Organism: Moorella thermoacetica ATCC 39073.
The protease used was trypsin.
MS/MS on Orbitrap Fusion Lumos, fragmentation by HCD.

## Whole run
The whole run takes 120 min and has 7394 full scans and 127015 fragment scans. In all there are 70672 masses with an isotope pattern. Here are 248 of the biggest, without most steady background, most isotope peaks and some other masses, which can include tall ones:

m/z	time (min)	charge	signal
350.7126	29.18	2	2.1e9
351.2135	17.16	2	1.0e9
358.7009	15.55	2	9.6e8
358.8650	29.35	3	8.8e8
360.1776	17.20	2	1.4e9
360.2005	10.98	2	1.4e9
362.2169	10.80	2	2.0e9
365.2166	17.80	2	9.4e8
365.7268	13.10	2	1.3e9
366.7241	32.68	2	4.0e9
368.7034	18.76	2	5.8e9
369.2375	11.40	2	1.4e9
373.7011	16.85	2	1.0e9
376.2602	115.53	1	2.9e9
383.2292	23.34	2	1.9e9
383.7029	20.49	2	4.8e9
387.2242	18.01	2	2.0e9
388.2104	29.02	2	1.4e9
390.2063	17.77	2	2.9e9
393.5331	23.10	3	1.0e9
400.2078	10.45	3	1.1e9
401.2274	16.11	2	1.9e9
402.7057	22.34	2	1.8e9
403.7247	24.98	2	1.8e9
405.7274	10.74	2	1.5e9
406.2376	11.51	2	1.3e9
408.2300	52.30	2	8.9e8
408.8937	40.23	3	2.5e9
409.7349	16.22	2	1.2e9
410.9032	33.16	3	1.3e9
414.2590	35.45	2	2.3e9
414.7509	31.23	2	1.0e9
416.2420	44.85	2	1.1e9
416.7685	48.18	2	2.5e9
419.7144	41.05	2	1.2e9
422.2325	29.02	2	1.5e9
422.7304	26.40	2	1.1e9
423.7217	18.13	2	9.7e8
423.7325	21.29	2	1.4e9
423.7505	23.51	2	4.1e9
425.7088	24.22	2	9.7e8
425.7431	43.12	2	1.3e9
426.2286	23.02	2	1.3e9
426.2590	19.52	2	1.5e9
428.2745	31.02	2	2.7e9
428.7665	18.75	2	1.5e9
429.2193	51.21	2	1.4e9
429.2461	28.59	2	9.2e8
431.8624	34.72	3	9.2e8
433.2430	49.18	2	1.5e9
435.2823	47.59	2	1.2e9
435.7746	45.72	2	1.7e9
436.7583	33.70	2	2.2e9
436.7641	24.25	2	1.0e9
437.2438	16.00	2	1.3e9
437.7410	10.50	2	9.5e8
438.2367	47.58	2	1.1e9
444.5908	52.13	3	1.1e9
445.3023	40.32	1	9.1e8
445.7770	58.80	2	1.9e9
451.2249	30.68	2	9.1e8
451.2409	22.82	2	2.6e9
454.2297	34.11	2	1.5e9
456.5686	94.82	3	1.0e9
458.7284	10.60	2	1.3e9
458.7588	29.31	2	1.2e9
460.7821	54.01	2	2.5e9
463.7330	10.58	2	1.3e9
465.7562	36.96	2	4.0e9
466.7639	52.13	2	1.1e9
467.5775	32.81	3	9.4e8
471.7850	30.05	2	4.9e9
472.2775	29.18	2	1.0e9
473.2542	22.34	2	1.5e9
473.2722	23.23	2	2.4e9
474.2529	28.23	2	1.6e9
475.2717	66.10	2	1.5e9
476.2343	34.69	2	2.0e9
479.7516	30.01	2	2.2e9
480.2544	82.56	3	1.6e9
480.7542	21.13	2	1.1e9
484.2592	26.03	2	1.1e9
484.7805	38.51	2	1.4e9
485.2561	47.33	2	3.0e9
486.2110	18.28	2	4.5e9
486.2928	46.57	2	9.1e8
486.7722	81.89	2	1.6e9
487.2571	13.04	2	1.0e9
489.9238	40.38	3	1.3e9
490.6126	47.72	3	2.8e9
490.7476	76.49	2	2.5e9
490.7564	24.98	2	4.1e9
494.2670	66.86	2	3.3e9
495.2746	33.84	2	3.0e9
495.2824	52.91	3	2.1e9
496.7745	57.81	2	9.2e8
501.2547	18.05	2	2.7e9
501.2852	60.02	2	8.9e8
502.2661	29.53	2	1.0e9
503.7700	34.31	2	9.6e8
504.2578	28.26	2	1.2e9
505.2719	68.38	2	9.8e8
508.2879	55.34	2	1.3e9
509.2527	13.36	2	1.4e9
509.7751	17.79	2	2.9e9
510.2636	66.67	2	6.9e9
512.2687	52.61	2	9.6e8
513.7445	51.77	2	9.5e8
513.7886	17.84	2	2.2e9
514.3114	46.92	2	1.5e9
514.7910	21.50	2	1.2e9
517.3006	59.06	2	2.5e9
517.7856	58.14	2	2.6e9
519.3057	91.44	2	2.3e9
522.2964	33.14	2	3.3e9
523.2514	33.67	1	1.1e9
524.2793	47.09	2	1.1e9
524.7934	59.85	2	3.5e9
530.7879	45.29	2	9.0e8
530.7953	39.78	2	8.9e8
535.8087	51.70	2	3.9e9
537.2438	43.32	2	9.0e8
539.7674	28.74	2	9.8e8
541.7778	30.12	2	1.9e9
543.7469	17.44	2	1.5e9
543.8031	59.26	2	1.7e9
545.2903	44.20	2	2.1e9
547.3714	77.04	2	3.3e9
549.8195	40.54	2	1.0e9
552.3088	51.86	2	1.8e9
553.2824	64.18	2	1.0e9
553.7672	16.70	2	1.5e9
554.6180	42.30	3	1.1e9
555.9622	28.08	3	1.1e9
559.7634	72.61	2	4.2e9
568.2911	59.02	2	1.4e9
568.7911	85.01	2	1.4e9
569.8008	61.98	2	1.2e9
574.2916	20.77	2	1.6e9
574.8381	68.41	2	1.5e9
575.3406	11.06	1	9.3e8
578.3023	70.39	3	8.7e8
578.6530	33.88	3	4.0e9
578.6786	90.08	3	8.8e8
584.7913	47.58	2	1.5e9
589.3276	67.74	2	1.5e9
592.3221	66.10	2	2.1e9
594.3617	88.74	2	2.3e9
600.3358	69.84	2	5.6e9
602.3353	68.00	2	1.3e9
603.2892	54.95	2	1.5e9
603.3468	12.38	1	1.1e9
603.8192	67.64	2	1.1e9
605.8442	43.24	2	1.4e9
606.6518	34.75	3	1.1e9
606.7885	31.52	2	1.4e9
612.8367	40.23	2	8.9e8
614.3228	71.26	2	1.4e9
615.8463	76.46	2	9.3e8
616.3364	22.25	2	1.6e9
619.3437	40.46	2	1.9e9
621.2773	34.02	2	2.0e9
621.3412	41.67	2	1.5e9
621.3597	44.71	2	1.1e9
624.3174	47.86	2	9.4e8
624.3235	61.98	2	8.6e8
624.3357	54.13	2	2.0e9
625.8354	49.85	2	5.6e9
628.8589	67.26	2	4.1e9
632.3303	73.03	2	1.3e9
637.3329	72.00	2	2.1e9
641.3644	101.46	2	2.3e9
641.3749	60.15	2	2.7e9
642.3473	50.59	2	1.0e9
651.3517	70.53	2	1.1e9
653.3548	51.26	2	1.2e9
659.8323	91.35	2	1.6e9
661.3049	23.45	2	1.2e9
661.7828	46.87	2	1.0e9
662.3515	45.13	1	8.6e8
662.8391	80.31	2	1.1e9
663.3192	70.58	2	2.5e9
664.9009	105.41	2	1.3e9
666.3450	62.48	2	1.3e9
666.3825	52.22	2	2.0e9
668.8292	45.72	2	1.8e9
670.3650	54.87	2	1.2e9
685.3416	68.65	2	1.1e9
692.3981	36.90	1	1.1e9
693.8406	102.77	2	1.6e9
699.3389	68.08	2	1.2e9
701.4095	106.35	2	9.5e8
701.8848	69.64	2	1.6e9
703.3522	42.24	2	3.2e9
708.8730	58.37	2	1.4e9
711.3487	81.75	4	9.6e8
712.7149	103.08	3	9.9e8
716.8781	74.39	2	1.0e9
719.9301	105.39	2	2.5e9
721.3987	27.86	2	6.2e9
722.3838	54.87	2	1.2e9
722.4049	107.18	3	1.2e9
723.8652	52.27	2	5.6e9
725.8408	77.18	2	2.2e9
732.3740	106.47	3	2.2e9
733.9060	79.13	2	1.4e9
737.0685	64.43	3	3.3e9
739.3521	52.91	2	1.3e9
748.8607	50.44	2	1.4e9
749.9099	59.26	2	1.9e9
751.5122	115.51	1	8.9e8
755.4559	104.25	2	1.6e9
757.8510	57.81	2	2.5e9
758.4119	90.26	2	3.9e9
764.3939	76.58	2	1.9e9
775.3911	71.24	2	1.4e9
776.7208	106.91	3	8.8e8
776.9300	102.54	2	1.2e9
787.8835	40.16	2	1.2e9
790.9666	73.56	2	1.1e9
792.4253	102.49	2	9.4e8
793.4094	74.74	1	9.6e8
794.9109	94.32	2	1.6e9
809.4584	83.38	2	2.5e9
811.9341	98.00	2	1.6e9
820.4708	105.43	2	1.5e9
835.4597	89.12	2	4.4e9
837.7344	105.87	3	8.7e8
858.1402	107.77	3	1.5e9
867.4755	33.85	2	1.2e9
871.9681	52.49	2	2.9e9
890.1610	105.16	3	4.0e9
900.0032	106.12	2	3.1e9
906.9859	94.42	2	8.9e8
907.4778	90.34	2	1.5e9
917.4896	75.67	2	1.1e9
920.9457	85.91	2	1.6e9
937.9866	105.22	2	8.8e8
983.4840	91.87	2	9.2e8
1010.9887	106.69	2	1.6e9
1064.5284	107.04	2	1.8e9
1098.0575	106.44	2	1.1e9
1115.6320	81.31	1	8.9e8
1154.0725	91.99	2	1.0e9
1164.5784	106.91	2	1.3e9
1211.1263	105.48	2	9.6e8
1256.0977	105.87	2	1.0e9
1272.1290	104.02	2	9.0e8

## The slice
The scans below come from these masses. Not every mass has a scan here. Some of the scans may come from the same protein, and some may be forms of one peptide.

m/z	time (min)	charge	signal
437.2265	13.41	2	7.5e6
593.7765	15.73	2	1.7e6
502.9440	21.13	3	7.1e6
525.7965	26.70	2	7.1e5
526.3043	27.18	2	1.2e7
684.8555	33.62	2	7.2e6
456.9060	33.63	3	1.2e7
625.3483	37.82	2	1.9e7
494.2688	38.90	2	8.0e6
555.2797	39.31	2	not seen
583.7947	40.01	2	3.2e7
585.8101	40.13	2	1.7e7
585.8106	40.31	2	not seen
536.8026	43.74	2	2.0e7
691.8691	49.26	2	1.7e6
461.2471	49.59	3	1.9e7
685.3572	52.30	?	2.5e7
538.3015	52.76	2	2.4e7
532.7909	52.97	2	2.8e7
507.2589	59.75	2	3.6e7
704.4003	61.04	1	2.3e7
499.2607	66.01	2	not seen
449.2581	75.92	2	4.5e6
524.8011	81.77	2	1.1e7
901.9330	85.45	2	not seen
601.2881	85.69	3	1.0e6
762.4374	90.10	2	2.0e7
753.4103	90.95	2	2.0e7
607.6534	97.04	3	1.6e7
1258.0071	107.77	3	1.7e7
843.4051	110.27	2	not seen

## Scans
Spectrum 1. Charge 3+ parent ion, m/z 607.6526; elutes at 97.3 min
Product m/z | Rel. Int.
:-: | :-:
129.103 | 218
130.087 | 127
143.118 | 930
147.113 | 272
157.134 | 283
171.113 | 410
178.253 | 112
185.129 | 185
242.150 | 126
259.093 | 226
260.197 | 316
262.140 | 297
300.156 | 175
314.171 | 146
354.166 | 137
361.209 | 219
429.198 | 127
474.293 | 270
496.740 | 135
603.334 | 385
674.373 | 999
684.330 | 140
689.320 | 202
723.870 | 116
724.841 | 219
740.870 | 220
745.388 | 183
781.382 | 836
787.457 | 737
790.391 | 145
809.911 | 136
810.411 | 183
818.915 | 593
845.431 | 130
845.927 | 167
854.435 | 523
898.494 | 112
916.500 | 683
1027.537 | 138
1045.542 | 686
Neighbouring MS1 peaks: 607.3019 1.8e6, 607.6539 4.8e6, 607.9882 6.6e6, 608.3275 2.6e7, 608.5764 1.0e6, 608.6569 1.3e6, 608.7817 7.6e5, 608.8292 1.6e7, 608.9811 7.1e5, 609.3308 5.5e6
Top hit: ALGVGGTPC[+57.0215]TISEFQKR [long shot] or LASRYGHPELSM[+15.9949]TSKK [long shot]
Another sequence also explains some of the peaks.
Source protein: ATP-binding protein (MOOR_09150, A0A1J5JJ09, Neomoorella thermoacetica), if the peptide is right
Assignments (first sequence): y13^2+ at 740.870; y14^2+ at 790.391; y15^2+ at 818.915; b2 at 185.129; b3 at 242.150; b11 at 1027.537; y14-H2O^2+ at 781.382; y15-H2O^2+ at 809.911; y15-NH3^2+ at 810.411; a2 at 157.134

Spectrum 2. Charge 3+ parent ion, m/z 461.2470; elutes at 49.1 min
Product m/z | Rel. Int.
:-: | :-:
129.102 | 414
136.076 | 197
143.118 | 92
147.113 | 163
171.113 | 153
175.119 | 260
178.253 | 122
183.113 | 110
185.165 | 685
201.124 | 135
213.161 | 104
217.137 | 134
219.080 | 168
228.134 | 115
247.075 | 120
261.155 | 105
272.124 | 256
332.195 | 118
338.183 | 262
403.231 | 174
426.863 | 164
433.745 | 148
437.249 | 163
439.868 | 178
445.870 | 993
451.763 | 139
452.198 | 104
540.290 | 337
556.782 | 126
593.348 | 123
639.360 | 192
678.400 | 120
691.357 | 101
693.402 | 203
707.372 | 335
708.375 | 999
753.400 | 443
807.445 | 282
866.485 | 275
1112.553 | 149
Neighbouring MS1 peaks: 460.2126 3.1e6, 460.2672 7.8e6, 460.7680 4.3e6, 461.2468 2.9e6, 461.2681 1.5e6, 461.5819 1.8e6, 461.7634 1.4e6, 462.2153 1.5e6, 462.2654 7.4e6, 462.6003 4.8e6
Top hit: LGVDMLNVHAAGGK [near certain]
Source protein: Orotidine 5'-phosphate decarboxylase (pyrF, Q2RK39)
Assignments: y1 at 147.113; y3 at 261.155; y4 at 332.195; y5 at 403.231; y6 at 540.290; y7 at 639.360; y8 at 753.400; y9 at 866.485; y9^2+ at 433.745; y11 at 1112.553; y11^2+ at 556.782; b2 at 171.113; y1-H2O at 129.102; a2 at 143.118; GVD internal at 272.124

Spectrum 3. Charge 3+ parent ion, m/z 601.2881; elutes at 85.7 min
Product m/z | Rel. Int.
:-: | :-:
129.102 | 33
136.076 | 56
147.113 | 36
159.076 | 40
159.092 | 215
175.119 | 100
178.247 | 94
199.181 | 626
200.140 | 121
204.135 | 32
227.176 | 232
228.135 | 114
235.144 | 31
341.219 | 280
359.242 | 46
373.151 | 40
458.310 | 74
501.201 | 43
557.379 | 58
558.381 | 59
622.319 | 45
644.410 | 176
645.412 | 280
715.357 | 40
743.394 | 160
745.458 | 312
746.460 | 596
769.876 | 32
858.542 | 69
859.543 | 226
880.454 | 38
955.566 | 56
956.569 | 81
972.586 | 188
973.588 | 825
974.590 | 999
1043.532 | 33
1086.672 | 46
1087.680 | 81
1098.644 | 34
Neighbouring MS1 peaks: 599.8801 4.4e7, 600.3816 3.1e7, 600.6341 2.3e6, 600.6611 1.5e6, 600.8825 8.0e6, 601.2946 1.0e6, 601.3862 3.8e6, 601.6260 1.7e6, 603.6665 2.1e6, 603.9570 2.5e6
Top hit: DAWWTVYHPALEEGK [very likely]
Source protein: DNA polymerase, beta-like region (Moth_1577, Q2RI55)
Assignments: y1 at 147.113; y2 at 204.135; y7 at 743.394; y8 at 880.454; y11^2+ at 622.319; y12^2+ at 715.357; b3 at 373.151; y1-H2O at 129.102; a2 at 159.076; imm Y at 136.076; imm W at 159.092
Likely interfering peptide: IINLTSVVALR, charge 2, m/z 599.88; its peaks: y1 at 175.119; b2 at 227.176; b3 at 341.219; y3 at 359.242; y4 at 458.310; y5 at 557.379; y6 at 644.410; y7 at 745.458; y8 at 858.542; y9 at 972.586

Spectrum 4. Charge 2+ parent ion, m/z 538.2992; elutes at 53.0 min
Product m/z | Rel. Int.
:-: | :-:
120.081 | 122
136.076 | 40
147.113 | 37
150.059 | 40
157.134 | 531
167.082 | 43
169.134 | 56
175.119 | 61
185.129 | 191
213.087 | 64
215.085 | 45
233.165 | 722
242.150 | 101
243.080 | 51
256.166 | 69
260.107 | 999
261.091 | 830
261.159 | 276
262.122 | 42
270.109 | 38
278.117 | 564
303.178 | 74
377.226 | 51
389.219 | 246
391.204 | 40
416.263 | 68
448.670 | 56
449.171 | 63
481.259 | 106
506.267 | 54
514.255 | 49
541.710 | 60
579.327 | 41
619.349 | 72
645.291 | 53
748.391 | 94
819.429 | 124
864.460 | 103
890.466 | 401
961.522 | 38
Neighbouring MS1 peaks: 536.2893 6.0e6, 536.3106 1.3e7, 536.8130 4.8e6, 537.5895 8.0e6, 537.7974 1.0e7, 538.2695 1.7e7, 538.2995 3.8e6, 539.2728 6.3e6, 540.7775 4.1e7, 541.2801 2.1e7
Top hit: AIAAEIEMVK picked at isotope +1 [near certain]
Source protein: Orotidine 5'-phosphate decarboxylase (pyrF, Q2RK39)
Assignments: y1 at 147.113; y3 at 377.226; y4 at 506.267; y5 at 619.349; y6 at 748.391; y7 at 819.429; y8 at 890.466; b2 at 185.129; b3 at 256.166; a2 at 157.134

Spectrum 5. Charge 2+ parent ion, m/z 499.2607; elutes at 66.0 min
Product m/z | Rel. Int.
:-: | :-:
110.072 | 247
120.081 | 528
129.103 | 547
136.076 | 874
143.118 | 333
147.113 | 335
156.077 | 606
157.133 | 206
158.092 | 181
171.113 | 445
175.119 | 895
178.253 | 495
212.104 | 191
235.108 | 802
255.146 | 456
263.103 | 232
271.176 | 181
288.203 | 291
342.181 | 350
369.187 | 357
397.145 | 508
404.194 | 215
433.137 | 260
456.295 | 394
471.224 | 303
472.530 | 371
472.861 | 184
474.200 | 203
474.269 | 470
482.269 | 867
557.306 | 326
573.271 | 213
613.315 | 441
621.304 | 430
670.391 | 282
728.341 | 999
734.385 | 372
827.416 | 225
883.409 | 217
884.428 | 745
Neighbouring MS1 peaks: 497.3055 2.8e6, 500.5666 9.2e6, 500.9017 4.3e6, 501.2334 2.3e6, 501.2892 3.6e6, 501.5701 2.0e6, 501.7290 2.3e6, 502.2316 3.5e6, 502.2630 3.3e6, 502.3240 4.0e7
Compared with scan 2, the neutral mass is about 384.21 Da lighter. The peaks in common include scan 2's b2. Shifted by that mass: scan 2's y6 to 156.077 (y1 here), y7 to 255.146 (y2 here), y8 to 369.187 (y3 here), y9 to 482.269 (y4 here), y11 to 728.341 (y6 here).
Top hit: LGVDMLNVH [near certain]
Source protein: Orotidine 5'-phosphate decarboxylase (pyrF, Q2RK39)
Assignments: y1 at 156.077; y2 at 255.146; y3 at 369.187; y4 at 482.269; y5 at 613.315; y6 at 728.341; y7 at 827.416; y8 at 884.428; b2 at 171.113; a2 at 143.118; DMLN internal at 474.200; imm H at 110.072

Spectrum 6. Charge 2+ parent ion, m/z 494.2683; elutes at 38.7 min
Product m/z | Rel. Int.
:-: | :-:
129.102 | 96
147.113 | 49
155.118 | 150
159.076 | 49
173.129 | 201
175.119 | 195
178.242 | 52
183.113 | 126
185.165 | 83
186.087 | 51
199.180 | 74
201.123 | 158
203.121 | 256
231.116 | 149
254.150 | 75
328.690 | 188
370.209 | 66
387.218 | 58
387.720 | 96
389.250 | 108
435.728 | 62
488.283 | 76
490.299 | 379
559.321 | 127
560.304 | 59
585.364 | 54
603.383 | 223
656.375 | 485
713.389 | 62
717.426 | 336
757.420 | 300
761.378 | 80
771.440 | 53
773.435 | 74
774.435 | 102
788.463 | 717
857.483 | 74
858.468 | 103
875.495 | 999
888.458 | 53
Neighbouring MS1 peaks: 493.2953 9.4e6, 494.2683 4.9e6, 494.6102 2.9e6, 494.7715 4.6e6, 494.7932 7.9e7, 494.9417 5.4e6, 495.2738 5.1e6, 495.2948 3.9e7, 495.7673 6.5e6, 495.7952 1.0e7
Top hit: VMTPAEALR [near certain]
Source protein: Orotidine 5'-phosphate decarboxylase (pyrF, Q2RK39)
Assignments: y1 at 175.119; y4 at 488.283; y5 at 559.321; y6 at 656.375; y6^2+ at 328.690; y7 at 757.420; y8 at 888.458; b2 at 231.116; y7-H2O^2+ at 370.209; y8-H2O^2+ at 435.728; a2 at 203.121

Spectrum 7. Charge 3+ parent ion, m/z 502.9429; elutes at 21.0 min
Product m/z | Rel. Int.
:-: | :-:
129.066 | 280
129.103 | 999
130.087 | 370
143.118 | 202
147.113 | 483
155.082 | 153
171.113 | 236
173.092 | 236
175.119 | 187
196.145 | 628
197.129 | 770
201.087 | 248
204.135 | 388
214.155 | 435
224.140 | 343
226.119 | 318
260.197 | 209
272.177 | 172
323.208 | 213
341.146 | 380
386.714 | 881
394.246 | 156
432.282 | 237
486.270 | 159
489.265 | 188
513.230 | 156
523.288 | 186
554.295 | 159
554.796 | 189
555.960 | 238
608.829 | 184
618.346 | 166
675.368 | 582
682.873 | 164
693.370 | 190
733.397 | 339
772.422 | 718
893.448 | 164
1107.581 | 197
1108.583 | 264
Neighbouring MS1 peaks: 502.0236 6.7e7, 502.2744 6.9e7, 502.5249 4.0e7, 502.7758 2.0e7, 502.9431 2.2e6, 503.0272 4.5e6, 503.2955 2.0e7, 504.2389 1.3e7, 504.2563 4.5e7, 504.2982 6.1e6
Top hit: LPQDGRFQFTLGK [long shot] or VGLEFFTAAGPAAVR picked at isotope +1 [long shot]
Another sequence also explains some of the peaks.
Assignments (first sequence): y1 at 147.113; y2 at 204.135; y1-H2O at 129.103; y1-NH3 at 130.087

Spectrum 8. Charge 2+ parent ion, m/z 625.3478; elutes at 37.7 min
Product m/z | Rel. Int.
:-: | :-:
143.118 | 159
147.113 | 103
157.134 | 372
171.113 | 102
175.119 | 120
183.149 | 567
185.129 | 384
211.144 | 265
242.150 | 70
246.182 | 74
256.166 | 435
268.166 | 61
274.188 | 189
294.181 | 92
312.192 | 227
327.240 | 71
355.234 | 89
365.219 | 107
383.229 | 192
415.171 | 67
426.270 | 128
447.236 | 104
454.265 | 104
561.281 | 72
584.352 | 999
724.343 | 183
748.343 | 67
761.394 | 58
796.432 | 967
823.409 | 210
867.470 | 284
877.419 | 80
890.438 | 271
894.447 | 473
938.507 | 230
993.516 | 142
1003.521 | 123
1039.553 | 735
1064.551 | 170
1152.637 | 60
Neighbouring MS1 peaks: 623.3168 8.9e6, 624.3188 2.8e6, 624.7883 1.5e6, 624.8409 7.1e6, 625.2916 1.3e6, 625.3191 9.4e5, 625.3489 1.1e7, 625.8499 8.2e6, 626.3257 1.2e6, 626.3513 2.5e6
Top hit: PITAAPDPVAAAR [near certain]
Source protein: Orotidine 5'-phosphate decarboxylase (pyrF, Q2RK39)
Assignments: y1 at 175.119; y6 at 584.352; y8 at 796.432; y9 at 867.470; y10 at 938.507; y11 at 1039.553; y12 at 1152.637; b2 at 211.144; b3 at 312.192; b4 at 383.229; b5 at 454.265; b3-H2O at 294.181; b4-H2O at 365.219; a2 at 183.149; a4 at 355.234; a5 at 426.270; VA-CO internal at 143.118; VA internal at 171.113; VAA internal at 242.150; PVA internal at 268.166

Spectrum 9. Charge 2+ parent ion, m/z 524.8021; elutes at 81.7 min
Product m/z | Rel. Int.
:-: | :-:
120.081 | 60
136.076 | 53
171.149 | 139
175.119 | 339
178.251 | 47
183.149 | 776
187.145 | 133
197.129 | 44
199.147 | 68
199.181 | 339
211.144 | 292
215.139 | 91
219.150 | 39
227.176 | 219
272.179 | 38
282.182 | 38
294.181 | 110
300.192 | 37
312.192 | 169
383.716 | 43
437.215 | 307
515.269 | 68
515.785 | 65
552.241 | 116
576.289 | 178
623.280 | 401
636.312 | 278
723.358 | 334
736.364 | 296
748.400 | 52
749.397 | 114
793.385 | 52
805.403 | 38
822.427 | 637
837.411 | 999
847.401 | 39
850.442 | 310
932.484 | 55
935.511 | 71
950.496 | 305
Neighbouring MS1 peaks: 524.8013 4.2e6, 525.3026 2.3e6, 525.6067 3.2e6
Top hit: IIVFGSWAR [near certain]
Source protein: DNA polymerase, beta-like region (Moth_1577, Q2RI55)
Assignments: y1 at 175.119; y5 at 576.289; y6 at 723.358; y7 at 822.427; y8 at 935.511; b2 at 227.176; y7-NH3 at 805.403; a2 at 199.181; imm F at 120.081

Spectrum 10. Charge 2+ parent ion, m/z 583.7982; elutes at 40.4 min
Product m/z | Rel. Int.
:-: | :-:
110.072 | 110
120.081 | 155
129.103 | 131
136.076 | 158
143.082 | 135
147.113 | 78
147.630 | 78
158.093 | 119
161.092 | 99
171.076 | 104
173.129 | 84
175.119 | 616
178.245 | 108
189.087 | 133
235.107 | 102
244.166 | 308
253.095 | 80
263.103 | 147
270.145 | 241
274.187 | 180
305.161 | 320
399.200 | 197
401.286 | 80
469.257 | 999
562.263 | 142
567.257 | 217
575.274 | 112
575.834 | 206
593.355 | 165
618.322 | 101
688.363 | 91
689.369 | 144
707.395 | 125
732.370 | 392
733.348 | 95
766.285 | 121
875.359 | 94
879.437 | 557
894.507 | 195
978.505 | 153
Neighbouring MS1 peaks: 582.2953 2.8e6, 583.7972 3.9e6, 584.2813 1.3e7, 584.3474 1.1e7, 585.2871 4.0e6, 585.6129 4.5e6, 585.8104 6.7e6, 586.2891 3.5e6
Top hit: STVFGLYHDK [near certain]
Source protein: Transcriptional regulator, Cro/CI family (Moth_1800, Q2RHI8)
Assignments: y1 at 147.113; y3 at 399.200; y4 at 562.263; y6 at 732.370; y7 at 879.437; y8 at 978.505; b2 at 189.087; y1-H2O at 129.103; b2-H2O at 171.076; b3-H2O at 270.145; a2 at 161.092; imm H at 110.072; imm F at 120.081; imm Y at 136.076

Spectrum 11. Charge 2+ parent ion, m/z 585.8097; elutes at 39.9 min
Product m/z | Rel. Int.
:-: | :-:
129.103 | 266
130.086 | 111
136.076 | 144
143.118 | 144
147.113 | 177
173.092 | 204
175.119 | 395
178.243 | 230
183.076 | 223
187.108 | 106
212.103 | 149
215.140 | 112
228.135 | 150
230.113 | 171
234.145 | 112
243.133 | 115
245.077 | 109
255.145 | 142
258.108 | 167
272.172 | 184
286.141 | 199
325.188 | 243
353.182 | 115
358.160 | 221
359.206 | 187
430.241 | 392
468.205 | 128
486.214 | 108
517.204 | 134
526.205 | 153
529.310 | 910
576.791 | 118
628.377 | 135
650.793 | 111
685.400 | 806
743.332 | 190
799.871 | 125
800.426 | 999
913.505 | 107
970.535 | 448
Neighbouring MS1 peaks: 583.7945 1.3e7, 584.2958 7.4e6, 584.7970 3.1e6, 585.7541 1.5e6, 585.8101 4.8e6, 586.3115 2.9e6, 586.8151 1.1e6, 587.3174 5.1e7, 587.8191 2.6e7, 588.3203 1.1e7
Top hit: EAGLDGVVASPR [near certain]
Source protein: Orotidine 5'-phosphate decarboxylase (pyrF, Q2RK39)
Assignments: y1 at 175.119; y2 at 272.172; y3 at 359.206; y4 at 430.241; y5 at 529.310; y6 at 628.377; y7 at 685.400; y8 at 800.426; y9 at 913.505; y10 at 970.535; b3 at 258.108; b5 at 486.214; y2-NH3 at 255.145; b2-H2O at 183.076; b4-H2O at 353.182; b5-H2O at 468.205; a2 at 173.092; a3 at 230.113; GLD internal at 286.141

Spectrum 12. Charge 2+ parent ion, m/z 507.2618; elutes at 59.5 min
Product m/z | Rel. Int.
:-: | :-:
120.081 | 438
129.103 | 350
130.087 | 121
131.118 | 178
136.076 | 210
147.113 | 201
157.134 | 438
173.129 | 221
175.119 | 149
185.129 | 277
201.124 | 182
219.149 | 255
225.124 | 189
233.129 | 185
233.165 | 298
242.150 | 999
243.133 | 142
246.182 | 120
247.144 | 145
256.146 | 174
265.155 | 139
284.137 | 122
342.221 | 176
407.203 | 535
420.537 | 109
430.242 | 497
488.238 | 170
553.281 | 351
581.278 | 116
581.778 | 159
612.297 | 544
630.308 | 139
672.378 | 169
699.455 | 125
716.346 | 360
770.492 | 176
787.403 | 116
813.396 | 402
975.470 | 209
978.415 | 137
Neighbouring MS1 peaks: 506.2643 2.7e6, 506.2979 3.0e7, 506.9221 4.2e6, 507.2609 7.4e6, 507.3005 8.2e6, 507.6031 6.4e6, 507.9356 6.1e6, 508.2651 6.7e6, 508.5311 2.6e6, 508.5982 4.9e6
Top hit: LSPYAGMFK [near certain]
Source protein: Orotidine 5'-phosphate decarboxylase (pyrF, Q2RK39)
Assignments: y1 at 147.113; y5 at 553.281; y6 at 716.346; y7 at 813.396; y7^2+ at 407.203; b2 at 201.124; y1-H2O at 129.103; y1-NH3 at 130.087; a2 at 173.129; imm F at 120.081; imm Y at 136.076
Likely interfering peptide: FLPWGMDGGKPGTR, charge 3, m/z 506.92; its peaks: y1 at 175.119; y4 at 430.242; y7 at 672.378; y8 at 787.403; y10 at 975.470

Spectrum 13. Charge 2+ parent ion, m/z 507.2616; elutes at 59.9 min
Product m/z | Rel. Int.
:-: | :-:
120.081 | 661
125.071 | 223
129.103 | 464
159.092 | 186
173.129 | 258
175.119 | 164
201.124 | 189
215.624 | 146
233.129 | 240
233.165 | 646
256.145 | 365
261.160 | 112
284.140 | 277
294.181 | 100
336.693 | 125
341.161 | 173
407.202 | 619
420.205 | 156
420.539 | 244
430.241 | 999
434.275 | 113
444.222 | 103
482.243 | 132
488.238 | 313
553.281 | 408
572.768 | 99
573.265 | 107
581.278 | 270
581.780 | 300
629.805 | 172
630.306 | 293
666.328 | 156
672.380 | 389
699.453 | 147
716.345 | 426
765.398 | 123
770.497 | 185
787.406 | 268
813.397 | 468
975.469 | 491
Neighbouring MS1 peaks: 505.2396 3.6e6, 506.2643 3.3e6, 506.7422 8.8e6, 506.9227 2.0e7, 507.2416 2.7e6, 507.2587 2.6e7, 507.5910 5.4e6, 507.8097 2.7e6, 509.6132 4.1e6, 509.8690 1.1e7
Same precursor as scan 12 and at about the same time. The peaks in common include that scan's b2, y5, y6, y7 and y7^2+.
Top hit: LSPYAGMFK [near certain]
Source protein: Orotidine 5'-phosphate decarboxylase (pyrF, Q2RK39)
Assignments: y2 at 294.181; y4 at 482.243; y5 at 553.281; y6 at 716.345; y7 at 813.397; y7^2+ at 407.202; b2 at 201.124; y1-H2O at 129.103; a2 at 173.129; imm F at 120.081
Likely interfering peptide: FLPWGMDGGKPGTR, charge 3, m/z 506.92; its peaks: y1 at 175.119; b2 at 261.160; y4 at 430.241; y7 at 672.380; y8 at 787.406; y10 at 975.469

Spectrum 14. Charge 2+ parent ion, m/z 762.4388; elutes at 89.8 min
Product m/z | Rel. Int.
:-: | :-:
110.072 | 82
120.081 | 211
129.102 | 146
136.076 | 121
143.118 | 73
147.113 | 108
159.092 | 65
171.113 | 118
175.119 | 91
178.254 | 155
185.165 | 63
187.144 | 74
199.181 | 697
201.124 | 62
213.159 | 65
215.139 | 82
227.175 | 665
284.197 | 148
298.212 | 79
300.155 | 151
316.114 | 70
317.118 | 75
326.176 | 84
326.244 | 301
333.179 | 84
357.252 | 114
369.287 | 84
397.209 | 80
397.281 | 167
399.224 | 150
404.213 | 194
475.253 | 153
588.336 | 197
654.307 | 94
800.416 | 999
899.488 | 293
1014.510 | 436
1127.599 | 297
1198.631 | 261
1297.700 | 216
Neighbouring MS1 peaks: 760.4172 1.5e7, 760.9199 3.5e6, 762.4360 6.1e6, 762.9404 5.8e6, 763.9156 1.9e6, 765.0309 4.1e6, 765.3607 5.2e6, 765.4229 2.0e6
Top hit: IIVALDVPDLAAGEK [near certain]
Source protein: Orotidine 5'-phosphate decarboxylase (pyrF, Q2RK39)
Assignments: y1 at 147.113; y3 at 333.179; y4 at 404.213; y5 at 475.253; y6 at 588.336; y8 at 800.416; y9 at 899.488; y10 at 1014.510; y11 at 1127.599; y12 at 1198.631; y13 at 1297.700; b2 at 227.175; b3 at 326.244; b4 at 397.281; y1-H2O at 129.102; a2 at 199.181; a4 at 369.287; VA-CO internal at 143.118; VA internal at 171.113; IV-CO internal at 185.165; IV internal at 213.159; IVA internal at 284.197; ALD internal at 300.155; PDLA internal at 397.209; VALD internal at 399.224

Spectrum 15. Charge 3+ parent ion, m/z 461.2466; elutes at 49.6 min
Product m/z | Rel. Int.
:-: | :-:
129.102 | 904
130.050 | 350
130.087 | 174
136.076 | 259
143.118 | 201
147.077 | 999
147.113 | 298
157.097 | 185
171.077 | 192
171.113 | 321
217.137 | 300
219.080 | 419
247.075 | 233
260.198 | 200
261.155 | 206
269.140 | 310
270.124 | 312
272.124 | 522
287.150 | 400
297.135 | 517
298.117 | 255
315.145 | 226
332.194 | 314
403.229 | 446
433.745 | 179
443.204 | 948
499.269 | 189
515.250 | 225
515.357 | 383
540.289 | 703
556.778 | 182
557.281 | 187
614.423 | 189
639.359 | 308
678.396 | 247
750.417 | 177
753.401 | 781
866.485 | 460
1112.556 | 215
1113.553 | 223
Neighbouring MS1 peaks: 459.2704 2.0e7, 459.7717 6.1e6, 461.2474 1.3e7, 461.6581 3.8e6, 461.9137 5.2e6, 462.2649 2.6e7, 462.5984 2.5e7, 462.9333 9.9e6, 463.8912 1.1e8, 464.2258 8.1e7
The same precursor as scan 2 and at about the same time. The peaks in common include scan 2's y5, y6, y7, y8, y9, y9^2+, y11 and y11^2+.
Top hit: LGVDMLNVHAAGGK [near certain]
Source protein: Orotidine 5'-phosphate decarboxylase (pyrF, Q2RK39)
Assignments: y1 at 147.113; y3 at 261.155; y4 at 332.194; y5 at 403.229; y6 at 540.289; y7 at 639.359; y8 at 753.401; y9 at 866.485; y9^2+ at 433.745; y10^2+ at 499.269; y11 at 1112.556; y11^2+ at 556.778; b2 at 171.113; y1-H2O at 129.102; y1-NH3 at 130.087; a2 at 143.118; GVD internal at 272.124; y11^2+ M+1 at 557.281; y11 M+1 at 1113.553

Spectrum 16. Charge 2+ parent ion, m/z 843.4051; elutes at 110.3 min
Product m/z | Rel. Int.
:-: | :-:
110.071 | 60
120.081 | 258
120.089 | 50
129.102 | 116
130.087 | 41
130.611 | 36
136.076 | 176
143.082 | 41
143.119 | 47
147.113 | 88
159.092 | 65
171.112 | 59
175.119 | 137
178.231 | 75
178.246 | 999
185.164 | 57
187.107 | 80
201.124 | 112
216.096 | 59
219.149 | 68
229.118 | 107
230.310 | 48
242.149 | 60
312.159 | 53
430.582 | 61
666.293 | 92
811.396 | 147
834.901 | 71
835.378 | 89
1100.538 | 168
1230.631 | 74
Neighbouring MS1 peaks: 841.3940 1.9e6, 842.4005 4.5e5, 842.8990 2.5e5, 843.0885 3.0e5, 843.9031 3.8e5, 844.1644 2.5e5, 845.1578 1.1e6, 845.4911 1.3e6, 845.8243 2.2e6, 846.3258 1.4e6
Top hit: no confident match

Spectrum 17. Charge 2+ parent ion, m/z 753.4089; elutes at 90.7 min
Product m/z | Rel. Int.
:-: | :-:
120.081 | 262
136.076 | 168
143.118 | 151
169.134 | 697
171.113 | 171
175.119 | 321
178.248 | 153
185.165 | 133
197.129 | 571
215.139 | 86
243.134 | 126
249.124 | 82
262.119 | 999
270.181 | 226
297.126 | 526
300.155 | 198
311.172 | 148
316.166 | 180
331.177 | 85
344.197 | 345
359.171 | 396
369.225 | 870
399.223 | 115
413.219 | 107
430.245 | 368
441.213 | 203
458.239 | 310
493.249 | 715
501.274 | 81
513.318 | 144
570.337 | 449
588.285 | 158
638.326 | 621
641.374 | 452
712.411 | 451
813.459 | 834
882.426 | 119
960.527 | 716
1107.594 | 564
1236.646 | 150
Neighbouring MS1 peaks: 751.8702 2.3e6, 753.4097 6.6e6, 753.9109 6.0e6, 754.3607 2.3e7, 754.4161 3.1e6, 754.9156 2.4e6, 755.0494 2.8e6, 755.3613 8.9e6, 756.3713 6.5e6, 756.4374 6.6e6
Top hit: VGLEFFTAAGPAAVR [near certain]
Source protein: Orotidine 5'-phosphate decarboxylase (pyrF, Q2RK39)
Assignments: y1 at 175.119; y5 at 513.318; y6 at 570.337; y7 at 641.374; y8 at 712.411; y9 at 813.459; y10 at 960.527; y11 at 1107.594; y12 at 1236.646; b3 at 270.181; b4 at 399.223; GLE internal at 300.155; imm F at 120.081

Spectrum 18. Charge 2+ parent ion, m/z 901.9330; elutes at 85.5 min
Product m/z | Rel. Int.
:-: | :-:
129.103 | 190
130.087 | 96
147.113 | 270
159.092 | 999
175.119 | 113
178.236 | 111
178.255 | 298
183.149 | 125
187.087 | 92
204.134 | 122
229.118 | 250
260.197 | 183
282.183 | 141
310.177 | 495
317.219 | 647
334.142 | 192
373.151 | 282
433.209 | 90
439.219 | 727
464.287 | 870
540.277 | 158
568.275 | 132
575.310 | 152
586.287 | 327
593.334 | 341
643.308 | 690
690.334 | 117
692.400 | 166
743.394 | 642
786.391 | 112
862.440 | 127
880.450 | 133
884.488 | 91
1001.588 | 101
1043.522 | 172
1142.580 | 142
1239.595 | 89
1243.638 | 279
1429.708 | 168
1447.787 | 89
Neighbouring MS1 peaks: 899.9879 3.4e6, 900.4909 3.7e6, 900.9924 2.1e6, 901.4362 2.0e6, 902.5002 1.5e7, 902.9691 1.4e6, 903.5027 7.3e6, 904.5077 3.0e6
Top hit: DAWWTVYHPALEEGK picked at isotope +1 [near certain]
Source protein: DNA polymerase, beta-like region (Moth_1577, Q2RI55)
Assignments: y1 at 147.113; y2 at 204.134; y5 at 575.310; y7 at 743.394; y8 at 880.450; y9 at 1043.522; y10 at 1142.580; y11 at 1243.638; y12 at 1429.708; b3 at 373.151; y1-H2O at 129.103; y1-NH3 at 130.087; y8-H2O at 862.440; PAL internal at 282.183; imm W at 159.092

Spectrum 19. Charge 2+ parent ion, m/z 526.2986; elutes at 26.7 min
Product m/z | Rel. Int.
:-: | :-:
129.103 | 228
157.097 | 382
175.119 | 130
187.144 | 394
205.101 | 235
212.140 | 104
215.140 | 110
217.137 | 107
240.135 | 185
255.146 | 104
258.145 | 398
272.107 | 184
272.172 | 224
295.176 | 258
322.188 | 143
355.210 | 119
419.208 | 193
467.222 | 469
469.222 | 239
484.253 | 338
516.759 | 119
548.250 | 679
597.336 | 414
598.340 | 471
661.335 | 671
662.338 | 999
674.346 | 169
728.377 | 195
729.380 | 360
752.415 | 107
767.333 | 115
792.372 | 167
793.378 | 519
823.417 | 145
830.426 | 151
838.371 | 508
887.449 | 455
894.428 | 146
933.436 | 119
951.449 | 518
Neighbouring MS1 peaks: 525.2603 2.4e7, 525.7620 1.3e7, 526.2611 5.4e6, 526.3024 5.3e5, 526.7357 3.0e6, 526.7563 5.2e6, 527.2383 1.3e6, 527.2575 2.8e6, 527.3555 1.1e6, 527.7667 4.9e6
Top hit: KVDYAVLDK picked at isotope +1 [toss-up]
Source protein: Transcriptional regulator, Cro/CI family (Moth_1800, Q2RHI8), if the peptide is right
Assignments: y7 at 823.417; y1-H2O at 129.103; b8-NH3 at 887.449

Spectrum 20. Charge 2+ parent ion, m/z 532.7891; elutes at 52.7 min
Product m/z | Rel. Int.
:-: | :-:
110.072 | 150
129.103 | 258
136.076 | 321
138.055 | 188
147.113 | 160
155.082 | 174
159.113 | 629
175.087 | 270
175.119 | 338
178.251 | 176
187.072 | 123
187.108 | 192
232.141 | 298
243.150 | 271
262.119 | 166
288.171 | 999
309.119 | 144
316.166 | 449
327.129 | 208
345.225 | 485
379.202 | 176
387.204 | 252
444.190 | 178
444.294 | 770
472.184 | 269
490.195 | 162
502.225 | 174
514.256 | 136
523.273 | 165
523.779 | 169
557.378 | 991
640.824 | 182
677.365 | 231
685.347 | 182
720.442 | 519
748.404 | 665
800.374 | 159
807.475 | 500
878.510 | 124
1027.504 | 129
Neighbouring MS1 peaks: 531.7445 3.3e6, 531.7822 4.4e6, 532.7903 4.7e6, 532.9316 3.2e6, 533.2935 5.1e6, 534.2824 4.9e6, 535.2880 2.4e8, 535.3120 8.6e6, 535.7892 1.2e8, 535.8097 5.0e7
Top hit: EGASYLVIGR [near certain]
Source protein: Orotidine 5'-phosphate decarboxylase (pyrF, Q2RK39)
Assignments: y1 at 175.119; y2 at 232.141; y3 at 345.225; y4 at 444.294; y5 at 557.378; y6 at 720.442; y7 at 807.475; y8 at 878.510; b2 at 187.072; b4-H2O at 327.129; b5-H2O at 490.195; imm Y at 136.076

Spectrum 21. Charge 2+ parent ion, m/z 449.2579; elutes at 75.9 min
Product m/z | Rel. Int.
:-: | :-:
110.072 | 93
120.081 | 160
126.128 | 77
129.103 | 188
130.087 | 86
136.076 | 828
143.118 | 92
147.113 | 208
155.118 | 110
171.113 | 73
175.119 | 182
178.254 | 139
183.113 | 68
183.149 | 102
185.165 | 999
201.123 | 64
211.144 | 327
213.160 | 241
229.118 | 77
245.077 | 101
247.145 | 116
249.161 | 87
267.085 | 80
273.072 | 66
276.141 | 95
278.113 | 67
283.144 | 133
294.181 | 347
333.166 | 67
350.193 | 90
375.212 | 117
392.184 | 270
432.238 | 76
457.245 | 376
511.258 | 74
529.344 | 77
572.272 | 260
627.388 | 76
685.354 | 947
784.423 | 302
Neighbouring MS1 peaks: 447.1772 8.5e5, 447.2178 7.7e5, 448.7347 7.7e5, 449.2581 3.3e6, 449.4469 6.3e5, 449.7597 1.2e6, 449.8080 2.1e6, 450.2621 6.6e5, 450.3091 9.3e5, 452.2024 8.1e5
Top hit: LVLDYFK [near certain]
Source protein: Haloacid dehalogenase-like hydrolase (Moth_0754, Q2RKG7)
Assignments: y1 at 147.113; y2 at 294.181; y3 at 457.245; y4 at 572.272; y5 at 685.354; y6 at 784.423; b2 at 213.160; y1-H2O at 129.103; y1-NH3 at 130.087; a2 at 185.165; LD-CO internal at 201.123; LD internal at 229.118; LDY internal at 392.184; imm F at 120.081; imm Y at 136.076

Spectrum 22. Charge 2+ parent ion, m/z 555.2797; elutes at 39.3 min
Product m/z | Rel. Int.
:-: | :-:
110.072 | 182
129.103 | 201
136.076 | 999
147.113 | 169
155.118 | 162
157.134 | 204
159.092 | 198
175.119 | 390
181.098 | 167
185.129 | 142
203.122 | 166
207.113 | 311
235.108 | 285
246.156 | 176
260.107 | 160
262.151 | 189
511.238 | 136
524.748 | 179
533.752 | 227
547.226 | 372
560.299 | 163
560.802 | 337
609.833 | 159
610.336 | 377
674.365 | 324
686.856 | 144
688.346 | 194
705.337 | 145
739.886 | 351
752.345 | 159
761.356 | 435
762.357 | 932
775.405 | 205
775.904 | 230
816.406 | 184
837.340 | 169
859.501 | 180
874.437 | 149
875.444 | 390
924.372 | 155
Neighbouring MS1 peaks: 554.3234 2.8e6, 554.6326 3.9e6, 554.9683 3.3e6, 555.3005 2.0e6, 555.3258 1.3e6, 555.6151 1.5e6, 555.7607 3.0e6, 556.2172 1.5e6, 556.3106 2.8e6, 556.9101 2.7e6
Top hit: no peptide assigned

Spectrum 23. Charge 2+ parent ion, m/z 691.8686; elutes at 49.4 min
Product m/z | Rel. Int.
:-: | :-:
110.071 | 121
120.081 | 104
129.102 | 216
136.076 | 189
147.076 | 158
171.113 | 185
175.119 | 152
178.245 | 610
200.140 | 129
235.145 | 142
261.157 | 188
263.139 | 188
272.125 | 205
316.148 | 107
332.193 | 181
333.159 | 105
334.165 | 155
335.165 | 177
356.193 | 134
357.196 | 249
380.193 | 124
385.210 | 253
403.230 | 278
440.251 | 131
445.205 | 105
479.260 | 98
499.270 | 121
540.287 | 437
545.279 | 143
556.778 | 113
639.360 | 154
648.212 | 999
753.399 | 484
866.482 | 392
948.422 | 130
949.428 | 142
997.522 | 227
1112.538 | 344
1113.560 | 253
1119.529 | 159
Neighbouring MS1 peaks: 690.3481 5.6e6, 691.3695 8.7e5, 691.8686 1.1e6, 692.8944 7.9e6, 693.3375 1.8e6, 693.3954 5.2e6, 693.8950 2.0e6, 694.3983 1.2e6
Top hit: LGVDMLNVHAAGGK picked at isotope +1 [near certain]
Source protein: Orotidine 5'-phosphate decarboxylase (pyrF, Q2RK39)
Assignments: y3 at 261.157; y4 at 332.193; y5 at 403.230; y6 at 540.287; y7 at 639.360; y8 at 753.399; y9 at 866.482; y10 at 997.522; y10^2+ at 499.270; y11 at 1112.538; y11^2+ at 556.778; b2 at 171.113; b4 at 385.210; y1-H2O at 129.102; GVD internal at 272.125; imm H at 110.071

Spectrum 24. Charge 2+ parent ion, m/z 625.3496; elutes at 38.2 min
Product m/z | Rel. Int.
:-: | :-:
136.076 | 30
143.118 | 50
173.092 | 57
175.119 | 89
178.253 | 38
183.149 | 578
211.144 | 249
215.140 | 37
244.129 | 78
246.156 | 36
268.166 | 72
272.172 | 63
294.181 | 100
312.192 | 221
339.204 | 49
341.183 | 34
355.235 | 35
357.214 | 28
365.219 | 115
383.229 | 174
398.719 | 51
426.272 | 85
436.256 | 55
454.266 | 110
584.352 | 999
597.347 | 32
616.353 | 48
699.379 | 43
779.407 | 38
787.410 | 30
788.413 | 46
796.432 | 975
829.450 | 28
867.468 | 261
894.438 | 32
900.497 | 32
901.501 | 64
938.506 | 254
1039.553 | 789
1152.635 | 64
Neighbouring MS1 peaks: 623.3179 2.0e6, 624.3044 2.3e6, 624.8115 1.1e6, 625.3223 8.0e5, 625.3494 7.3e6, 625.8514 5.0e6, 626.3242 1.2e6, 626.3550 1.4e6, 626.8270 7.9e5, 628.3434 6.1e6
The same precursor as scan 8. Shared peaks include scan 8's b5, y1, y6, y8, y9, y10, y11 and y12.
Top hit: PITAAPDPVAAAR [near certain]
Source protein: Orotidine 5'-phosphate decarboxylase (pyrF, Q2RK39)
Assignments: y1 at 175.119; y2 at 246.156; y6 at 584.352; y7 at 699.379; y8 at 796.432; y8^2+ at 398.719; y9 at 867.468; y10 at 938.506; y11 at 1039.553; y12 at 1152.635; b2 at 211.144; b3 at 312.192; b4 at 383.229; b5 at 454.266; y8-NH3 at 779.407; b3-H2O at 294.181; b4-H2O at 365.219; b5-H2O at 436.256; a2 at 183.149; a4 at 355.235; a5 at 426.272; TA internal at 173.092; IT internal at 215.140; TAA internal at 244.129; PVA internal at 268.166; PVAA internal at 339.204; TAAP internal at 341.183; ITAA internal at 357.214

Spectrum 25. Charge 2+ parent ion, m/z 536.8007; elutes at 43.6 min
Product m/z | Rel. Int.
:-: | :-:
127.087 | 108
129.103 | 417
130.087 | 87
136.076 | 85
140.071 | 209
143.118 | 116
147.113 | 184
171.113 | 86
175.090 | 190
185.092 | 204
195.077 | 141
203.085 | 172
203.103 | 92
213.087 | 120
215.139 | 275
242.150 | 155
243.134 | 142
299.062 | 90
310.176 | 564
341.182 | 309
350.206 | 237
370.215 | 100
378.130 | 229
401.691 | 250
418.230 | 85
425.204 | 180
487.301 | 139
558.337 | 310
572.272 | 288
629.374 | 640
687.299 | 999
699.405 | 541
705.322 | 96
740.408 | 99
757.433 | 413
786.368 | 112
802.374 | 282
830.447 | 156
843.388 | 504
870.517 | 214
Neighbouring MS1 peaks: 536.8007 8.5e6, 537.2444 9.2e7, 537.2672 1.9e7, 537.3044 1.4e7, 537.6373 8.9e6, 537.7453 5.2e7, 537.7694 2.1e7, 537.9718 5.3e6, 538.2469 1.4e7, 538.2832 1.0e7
Top hit: AMLQAAAAAVR [near certain]
Source protein: Orotidine 5'-phosphate decarboxylase (pyrF, Q2RK39)
Assignments: y5 at 487.301; y6 at 558.337; y7 at 629.374; y8 at 757.433; y9 at 870.517; b2 at 203.085; y8-NH3 at 740.408; a2 at 175.090; AAV internal at 242.150
Likely interfering peptide: ETGVDFDYK, charge 2, m/z 537.24; its peaks: y1 at 147.113; y2 at 310.176; y3 at 425.204; y4 at 572.272; y5 at 687.299; y6 at 786.368; y7 at 843.388

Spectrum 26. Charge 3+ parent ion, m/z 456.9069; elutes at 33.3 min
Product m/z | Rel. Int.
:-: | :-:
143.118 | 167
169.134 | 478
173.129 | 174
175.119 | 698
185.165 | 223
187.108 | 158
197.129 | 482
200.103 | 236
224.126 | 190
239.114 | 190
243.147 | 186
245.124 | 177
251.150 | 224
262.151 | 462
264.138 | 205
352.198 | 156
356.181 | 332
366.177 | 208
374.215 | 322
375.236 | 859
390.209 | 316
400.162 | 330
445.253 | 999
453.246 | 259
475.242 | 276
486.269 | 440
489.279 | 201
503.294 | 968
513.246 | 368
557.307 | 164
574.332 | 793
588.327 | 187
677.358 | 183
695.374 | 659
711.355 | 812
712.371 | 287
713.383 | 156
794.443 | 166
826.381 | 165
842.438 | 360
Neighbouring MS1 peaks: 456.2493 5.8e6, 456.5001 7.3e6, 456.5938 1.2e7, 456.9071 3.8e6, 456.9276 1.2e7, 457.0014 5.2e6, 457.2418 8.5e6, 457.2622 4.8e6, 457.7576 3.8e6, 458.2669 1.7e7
Top hit: FHDIPNTVAGAAR [very likely]
Source protein: Orotidine 5'-phosphate decarboxylase (pyrF, Q2RK39)
Assignments: y1 at 175.119; y4 at 374.215; y5 at 445.253; b3 at 400.162; b4 at 513.246
Likely interfering peptide: LTHTLEVAQISR, charge 3, m/z 456.59; its peaks: y2 at 262.151; b3 at 352.198; y3 at 375.236; b4 at 453.246; y4 at 503.294; y5 at 574.332; b6 at 695.374; b7 at 794.443

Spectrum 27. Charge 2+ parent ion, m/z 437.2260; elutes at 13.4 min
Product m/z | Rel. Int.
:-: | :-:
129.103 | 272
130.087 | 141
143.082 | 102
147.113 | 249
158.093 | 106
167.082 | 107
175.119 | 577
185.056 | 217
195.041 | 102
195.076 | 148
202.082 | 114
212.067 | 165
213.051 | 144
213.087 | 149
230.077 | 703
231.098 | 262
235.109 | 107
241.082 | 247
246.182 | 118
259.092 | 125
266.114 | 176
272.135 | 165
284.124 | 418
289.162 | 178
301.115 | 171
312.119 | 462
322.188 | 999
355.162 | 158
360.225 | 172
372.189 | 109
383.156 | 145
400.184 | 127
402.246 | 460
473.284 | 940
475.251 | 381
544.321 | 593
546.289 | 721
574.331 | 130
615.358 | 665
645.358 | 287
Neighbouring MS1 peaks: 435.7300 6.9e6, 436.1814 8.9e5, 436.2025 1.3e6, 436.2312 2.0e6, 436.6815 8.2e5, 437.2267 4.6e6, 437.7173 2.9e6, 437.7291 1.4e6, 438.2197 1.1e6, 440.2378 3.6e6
Top hit: EEAAALNR [near certain]
Source protein: Orotidine 5'-phosphate decarboxylase (pyrF, Q2RK39)
Assignments: y1 at 175.119; y2 at 289.162; y3 at 402.246; y4 at 473.284; y5 at 544.321; y6 at 615.358; b2 at 259.092; y1-NH3 at 158.093; y2-NH3 at 272.135; b2-H2O at 241.082; b3-H2O at 312.119; b4-H2O at 383.156; a2 at 231.098; AA internal at 143.082

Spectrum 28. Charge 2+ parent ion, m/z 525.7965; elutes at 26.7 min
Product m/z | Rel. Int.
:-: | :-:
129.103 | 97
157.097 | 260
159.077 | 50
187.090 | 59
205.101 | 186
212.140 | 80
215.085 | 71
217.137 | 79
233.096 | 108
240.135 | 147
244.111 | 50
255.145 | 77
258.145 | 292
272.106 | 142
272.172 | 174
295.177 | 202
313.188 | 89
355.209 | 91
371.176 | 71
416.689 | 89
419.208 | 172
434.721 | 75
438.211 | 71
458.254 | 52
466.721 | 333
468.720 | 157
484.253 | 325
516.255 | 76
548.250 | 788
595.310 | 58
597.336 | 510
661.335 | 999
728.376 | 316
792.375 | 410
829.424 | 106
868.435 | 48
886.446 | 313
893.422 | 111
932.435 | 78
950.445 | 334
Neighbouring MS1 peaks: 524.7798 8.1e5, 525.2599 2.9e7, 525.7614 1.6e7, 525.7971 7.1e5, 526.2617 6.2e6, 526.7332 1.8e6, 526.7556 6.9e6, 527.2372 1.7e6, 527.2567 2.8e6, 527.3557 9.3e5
Top hit: KVDYAVLDK [toss-up]
Source protein: Transcriptional regulator, Cro/CI family (Moth_1800, Q2RHI8), if the peptide is right
Assignments: y1-H2O at 129.103
Likely interfering peptide: VGTMIEM[+15.9949]PR, charge 2, m/z 525.26; its peaks: b2 at 157.097; b3 at 258.145; y2 at 272.172; y3 at 419.208; y4 at 548.250; y5 at 661.335; y6 at 792.375; y7 at 893.422; y8 at 950.445

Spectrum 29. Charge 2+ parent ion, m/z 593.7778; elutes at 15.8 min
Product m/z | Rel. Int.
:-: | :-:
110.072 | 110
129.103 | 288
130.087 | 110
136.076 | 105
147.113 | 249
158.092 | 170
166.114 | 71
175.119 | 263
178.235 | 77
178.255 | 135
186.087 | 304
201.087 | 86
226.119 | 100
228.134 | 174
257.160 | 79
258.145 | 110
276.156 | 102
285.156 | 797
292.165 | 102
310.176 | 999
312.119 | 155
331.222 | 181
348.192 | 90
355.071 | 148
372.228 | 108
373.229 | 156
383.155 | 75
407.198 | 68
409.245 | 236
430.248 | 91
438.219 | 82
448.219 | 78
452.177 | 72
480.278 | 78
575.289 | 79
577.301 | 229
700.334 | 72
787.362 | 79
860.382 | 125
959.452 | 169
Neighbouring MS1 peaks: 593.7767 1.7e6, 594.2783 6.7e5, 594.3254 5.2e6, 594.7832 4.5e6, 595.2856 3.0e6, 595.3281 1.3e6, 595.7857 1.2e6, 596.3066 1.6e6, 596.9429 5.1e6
Top hit: not identified

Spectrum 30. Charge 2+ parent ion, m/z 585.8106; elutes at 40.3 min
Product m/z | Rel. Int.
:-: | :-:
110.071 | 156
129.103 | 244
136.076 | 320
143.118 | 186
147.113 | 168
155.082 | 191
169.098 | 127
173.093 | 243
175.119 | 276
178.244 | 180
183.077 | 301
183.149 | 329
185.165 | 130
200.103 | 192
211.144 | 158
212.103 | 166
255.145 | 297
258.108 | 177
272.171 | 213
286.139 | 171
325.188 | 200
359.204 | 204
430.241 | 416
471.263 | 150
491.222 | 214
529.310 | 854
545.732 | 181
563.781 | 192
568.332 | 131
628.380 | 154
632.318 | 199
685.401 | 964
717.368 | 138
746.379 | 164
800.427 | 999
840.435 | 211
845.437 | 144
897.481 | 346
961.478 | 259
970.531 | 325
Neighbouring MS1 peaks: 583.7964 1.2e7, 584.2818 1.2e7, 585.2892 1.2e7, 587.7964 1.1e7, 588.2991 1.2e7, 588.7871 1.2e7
Same precursor as scan 11 and at about the same time. Recurring here: that scan's y2, y3, y4, y5, y6, y7, y8 and y10.
Top hit: EAGLDGVVASPR [near certain]
Source protein: Orotidine 5'-phosphate decarboxylase (pyrF, Q2RK39)
Assignments: y1 at 175.119; y2 at 272.171; y3 at 359.204; y4 at 430.241; y5 at 529.310; y6 at 628.380; y7 at 685.401; y8 at 800.427; y10 at 970.531; b3 at 258.108; y2-NH3 at 255.145; b2-H2O at 183.077; a2 at 173.093; GLD internal at 286.139

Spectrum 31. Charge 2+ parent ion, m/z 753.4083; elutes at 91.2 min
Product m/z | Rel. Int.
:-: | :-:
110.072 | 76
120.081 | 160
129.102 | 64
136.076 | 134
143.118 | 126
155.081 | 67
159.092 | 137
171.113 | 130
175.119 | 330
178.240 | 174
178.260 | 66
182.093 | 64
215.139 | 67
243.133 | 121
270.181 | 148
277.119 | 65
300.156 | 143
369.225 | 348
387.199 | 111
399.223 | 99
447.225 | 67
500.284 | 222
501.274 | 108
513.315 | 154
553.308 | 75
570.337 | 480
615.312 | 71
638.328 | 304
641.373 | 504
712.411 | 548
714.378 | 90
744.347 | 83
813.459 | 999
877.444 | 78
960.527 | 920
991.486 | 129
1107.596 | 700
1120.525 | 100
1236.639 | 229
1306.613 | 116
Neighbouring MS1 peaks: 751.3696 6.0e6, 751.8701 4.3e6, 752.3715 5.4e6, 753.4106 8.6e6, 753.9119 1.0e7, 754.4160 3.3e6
Same precursor as scan 17 and at about the same time. The peaks in common include scan 17's y5, y6, y7, y8, y9, y10, y11 and y12.
Top hit: VGLEFFTAAGPAAVR [near certain]
Source protein: Orotidine 5'-phosphate decarboxylase (pyrF, Q2RK39)
Assignments: y1 at 175.119; y5 at 513.315; y6 at 570.337; y7 at 641.373; y8 at 712.411; y9 at 813.459; y10 at 960.527; y11 at 1107.596; y12 at 1236.639; b3 at 270.181; b4 at 399.223; y6-NH3 at 553.308; a2 at 129.102; GL-CO internal at 143.118; GP internal at 155.081; GL internal at 171.113; LE-CO internal at 215.139; LE internal at 243.133; EF internal at 277.119; GLE internal at 300.156; GLEF internal at 447.225; imm F at 120.081

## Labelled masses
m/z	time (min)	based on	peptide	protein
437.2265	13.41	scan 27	EEAAALNR	pyrF
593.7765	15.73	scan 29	no label	-
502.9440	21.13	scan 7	LPQDGRFQFTLGK (only a guess)	-
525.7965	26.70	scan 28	KVDYAVLDK (uncertain)	Transcriptional regulator, Cro/CI family (Q2RHI8), if the peptide is right
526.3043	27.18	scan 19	KVDYAVLDK picked at isotope +1 (uncertain)	Transcriptional regulator, Cro/CI family (Q2RHI8), if the peptide is right
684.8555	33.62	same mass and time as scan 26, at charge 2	FHDIPNTVAGAAR	pyrF
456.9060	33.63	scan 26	FHDIPNTVAGAAR	pyrF
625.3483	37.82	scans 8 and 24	PITAAPDPVAAAR	pyrF
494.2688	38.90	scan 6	VMTPAEALR	pyrF
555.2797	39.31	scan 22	no label	-
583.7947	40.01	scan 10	STVFGLYHDK	Transcriptional regulator, Cro/CI family (Q2RHI8)
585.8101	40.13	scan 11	EAGLDGVVASPR	pyrF
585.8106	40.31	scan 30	EAGLDGVVASPR	pyrF
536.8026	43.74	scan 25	AMLQAAAAAVR	pyrF
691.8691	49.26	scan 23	LGVDMLNVHAAGGK picked at isotope +1	pyrF
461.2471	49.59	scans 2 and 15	LGVDMLNVHAAGGK	pyrF
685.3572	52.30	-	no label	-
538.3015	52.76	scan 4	AIAAEIEMVK picked at isotope +1	pyrF
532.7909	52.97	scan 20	EGASYLVIGR	pyrF
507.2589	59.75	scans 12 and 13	LSPYAGMFK	pyrF
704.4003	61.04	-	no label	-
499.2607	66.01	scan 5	LGVDMLNVH	pyrF
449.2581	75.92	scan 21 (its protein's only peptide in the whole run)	LVLDYFK	Haloacid dehalogenase-like hydrolase (Q2RKG7) (rests on one peptide)
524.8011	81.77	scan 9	IIVFGSWAR	DNA polymerase, beta-like region (Q2RI55)
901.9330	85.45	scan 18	DAWWTVYHPALEEGK picked at isotope +1	DNA polymerase, beta-like region (Q2RI55)
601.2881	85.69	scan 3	DAWWTVYHPALEEGK	DNA polymerase, beta-like region (Q2RI55)
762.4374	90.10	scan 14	IIVALDVPDLAAGEK	pyrF
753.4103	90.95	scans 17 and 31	VGLEFFTAAGPAAVR	pyrF
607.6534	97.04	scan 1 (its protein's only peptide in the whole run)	ALGVGGTPC[+57.0215]TISEFQKR (only a guess)	ATP-binding protein (A0A1J5JJ09), if the peptide is right (rests on one peptide)
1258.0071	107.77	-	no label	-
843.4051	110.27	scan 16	no label	-

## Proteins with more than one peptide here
- Scans 2, 4, 5, 6, 8, 11, 12, 13, 14, 15, 17, 20, 23, 24, 25, 26, 27, 30 and 31: 13 peptides of Orotidine 5'-phosphate decarboxylase (pyrF, Q2RK39). These scans cover residues 19-33, 38-61, 76-88, 93-125, 167-178 and 211-252 of its 252 residues.
- Scans 3, 9 and 18: 2 peptides of DNA polymerase, beta-like region (Moth_1577, Q2RI55). These scans cover residues 22-30 and 85-99 of its 104 residues.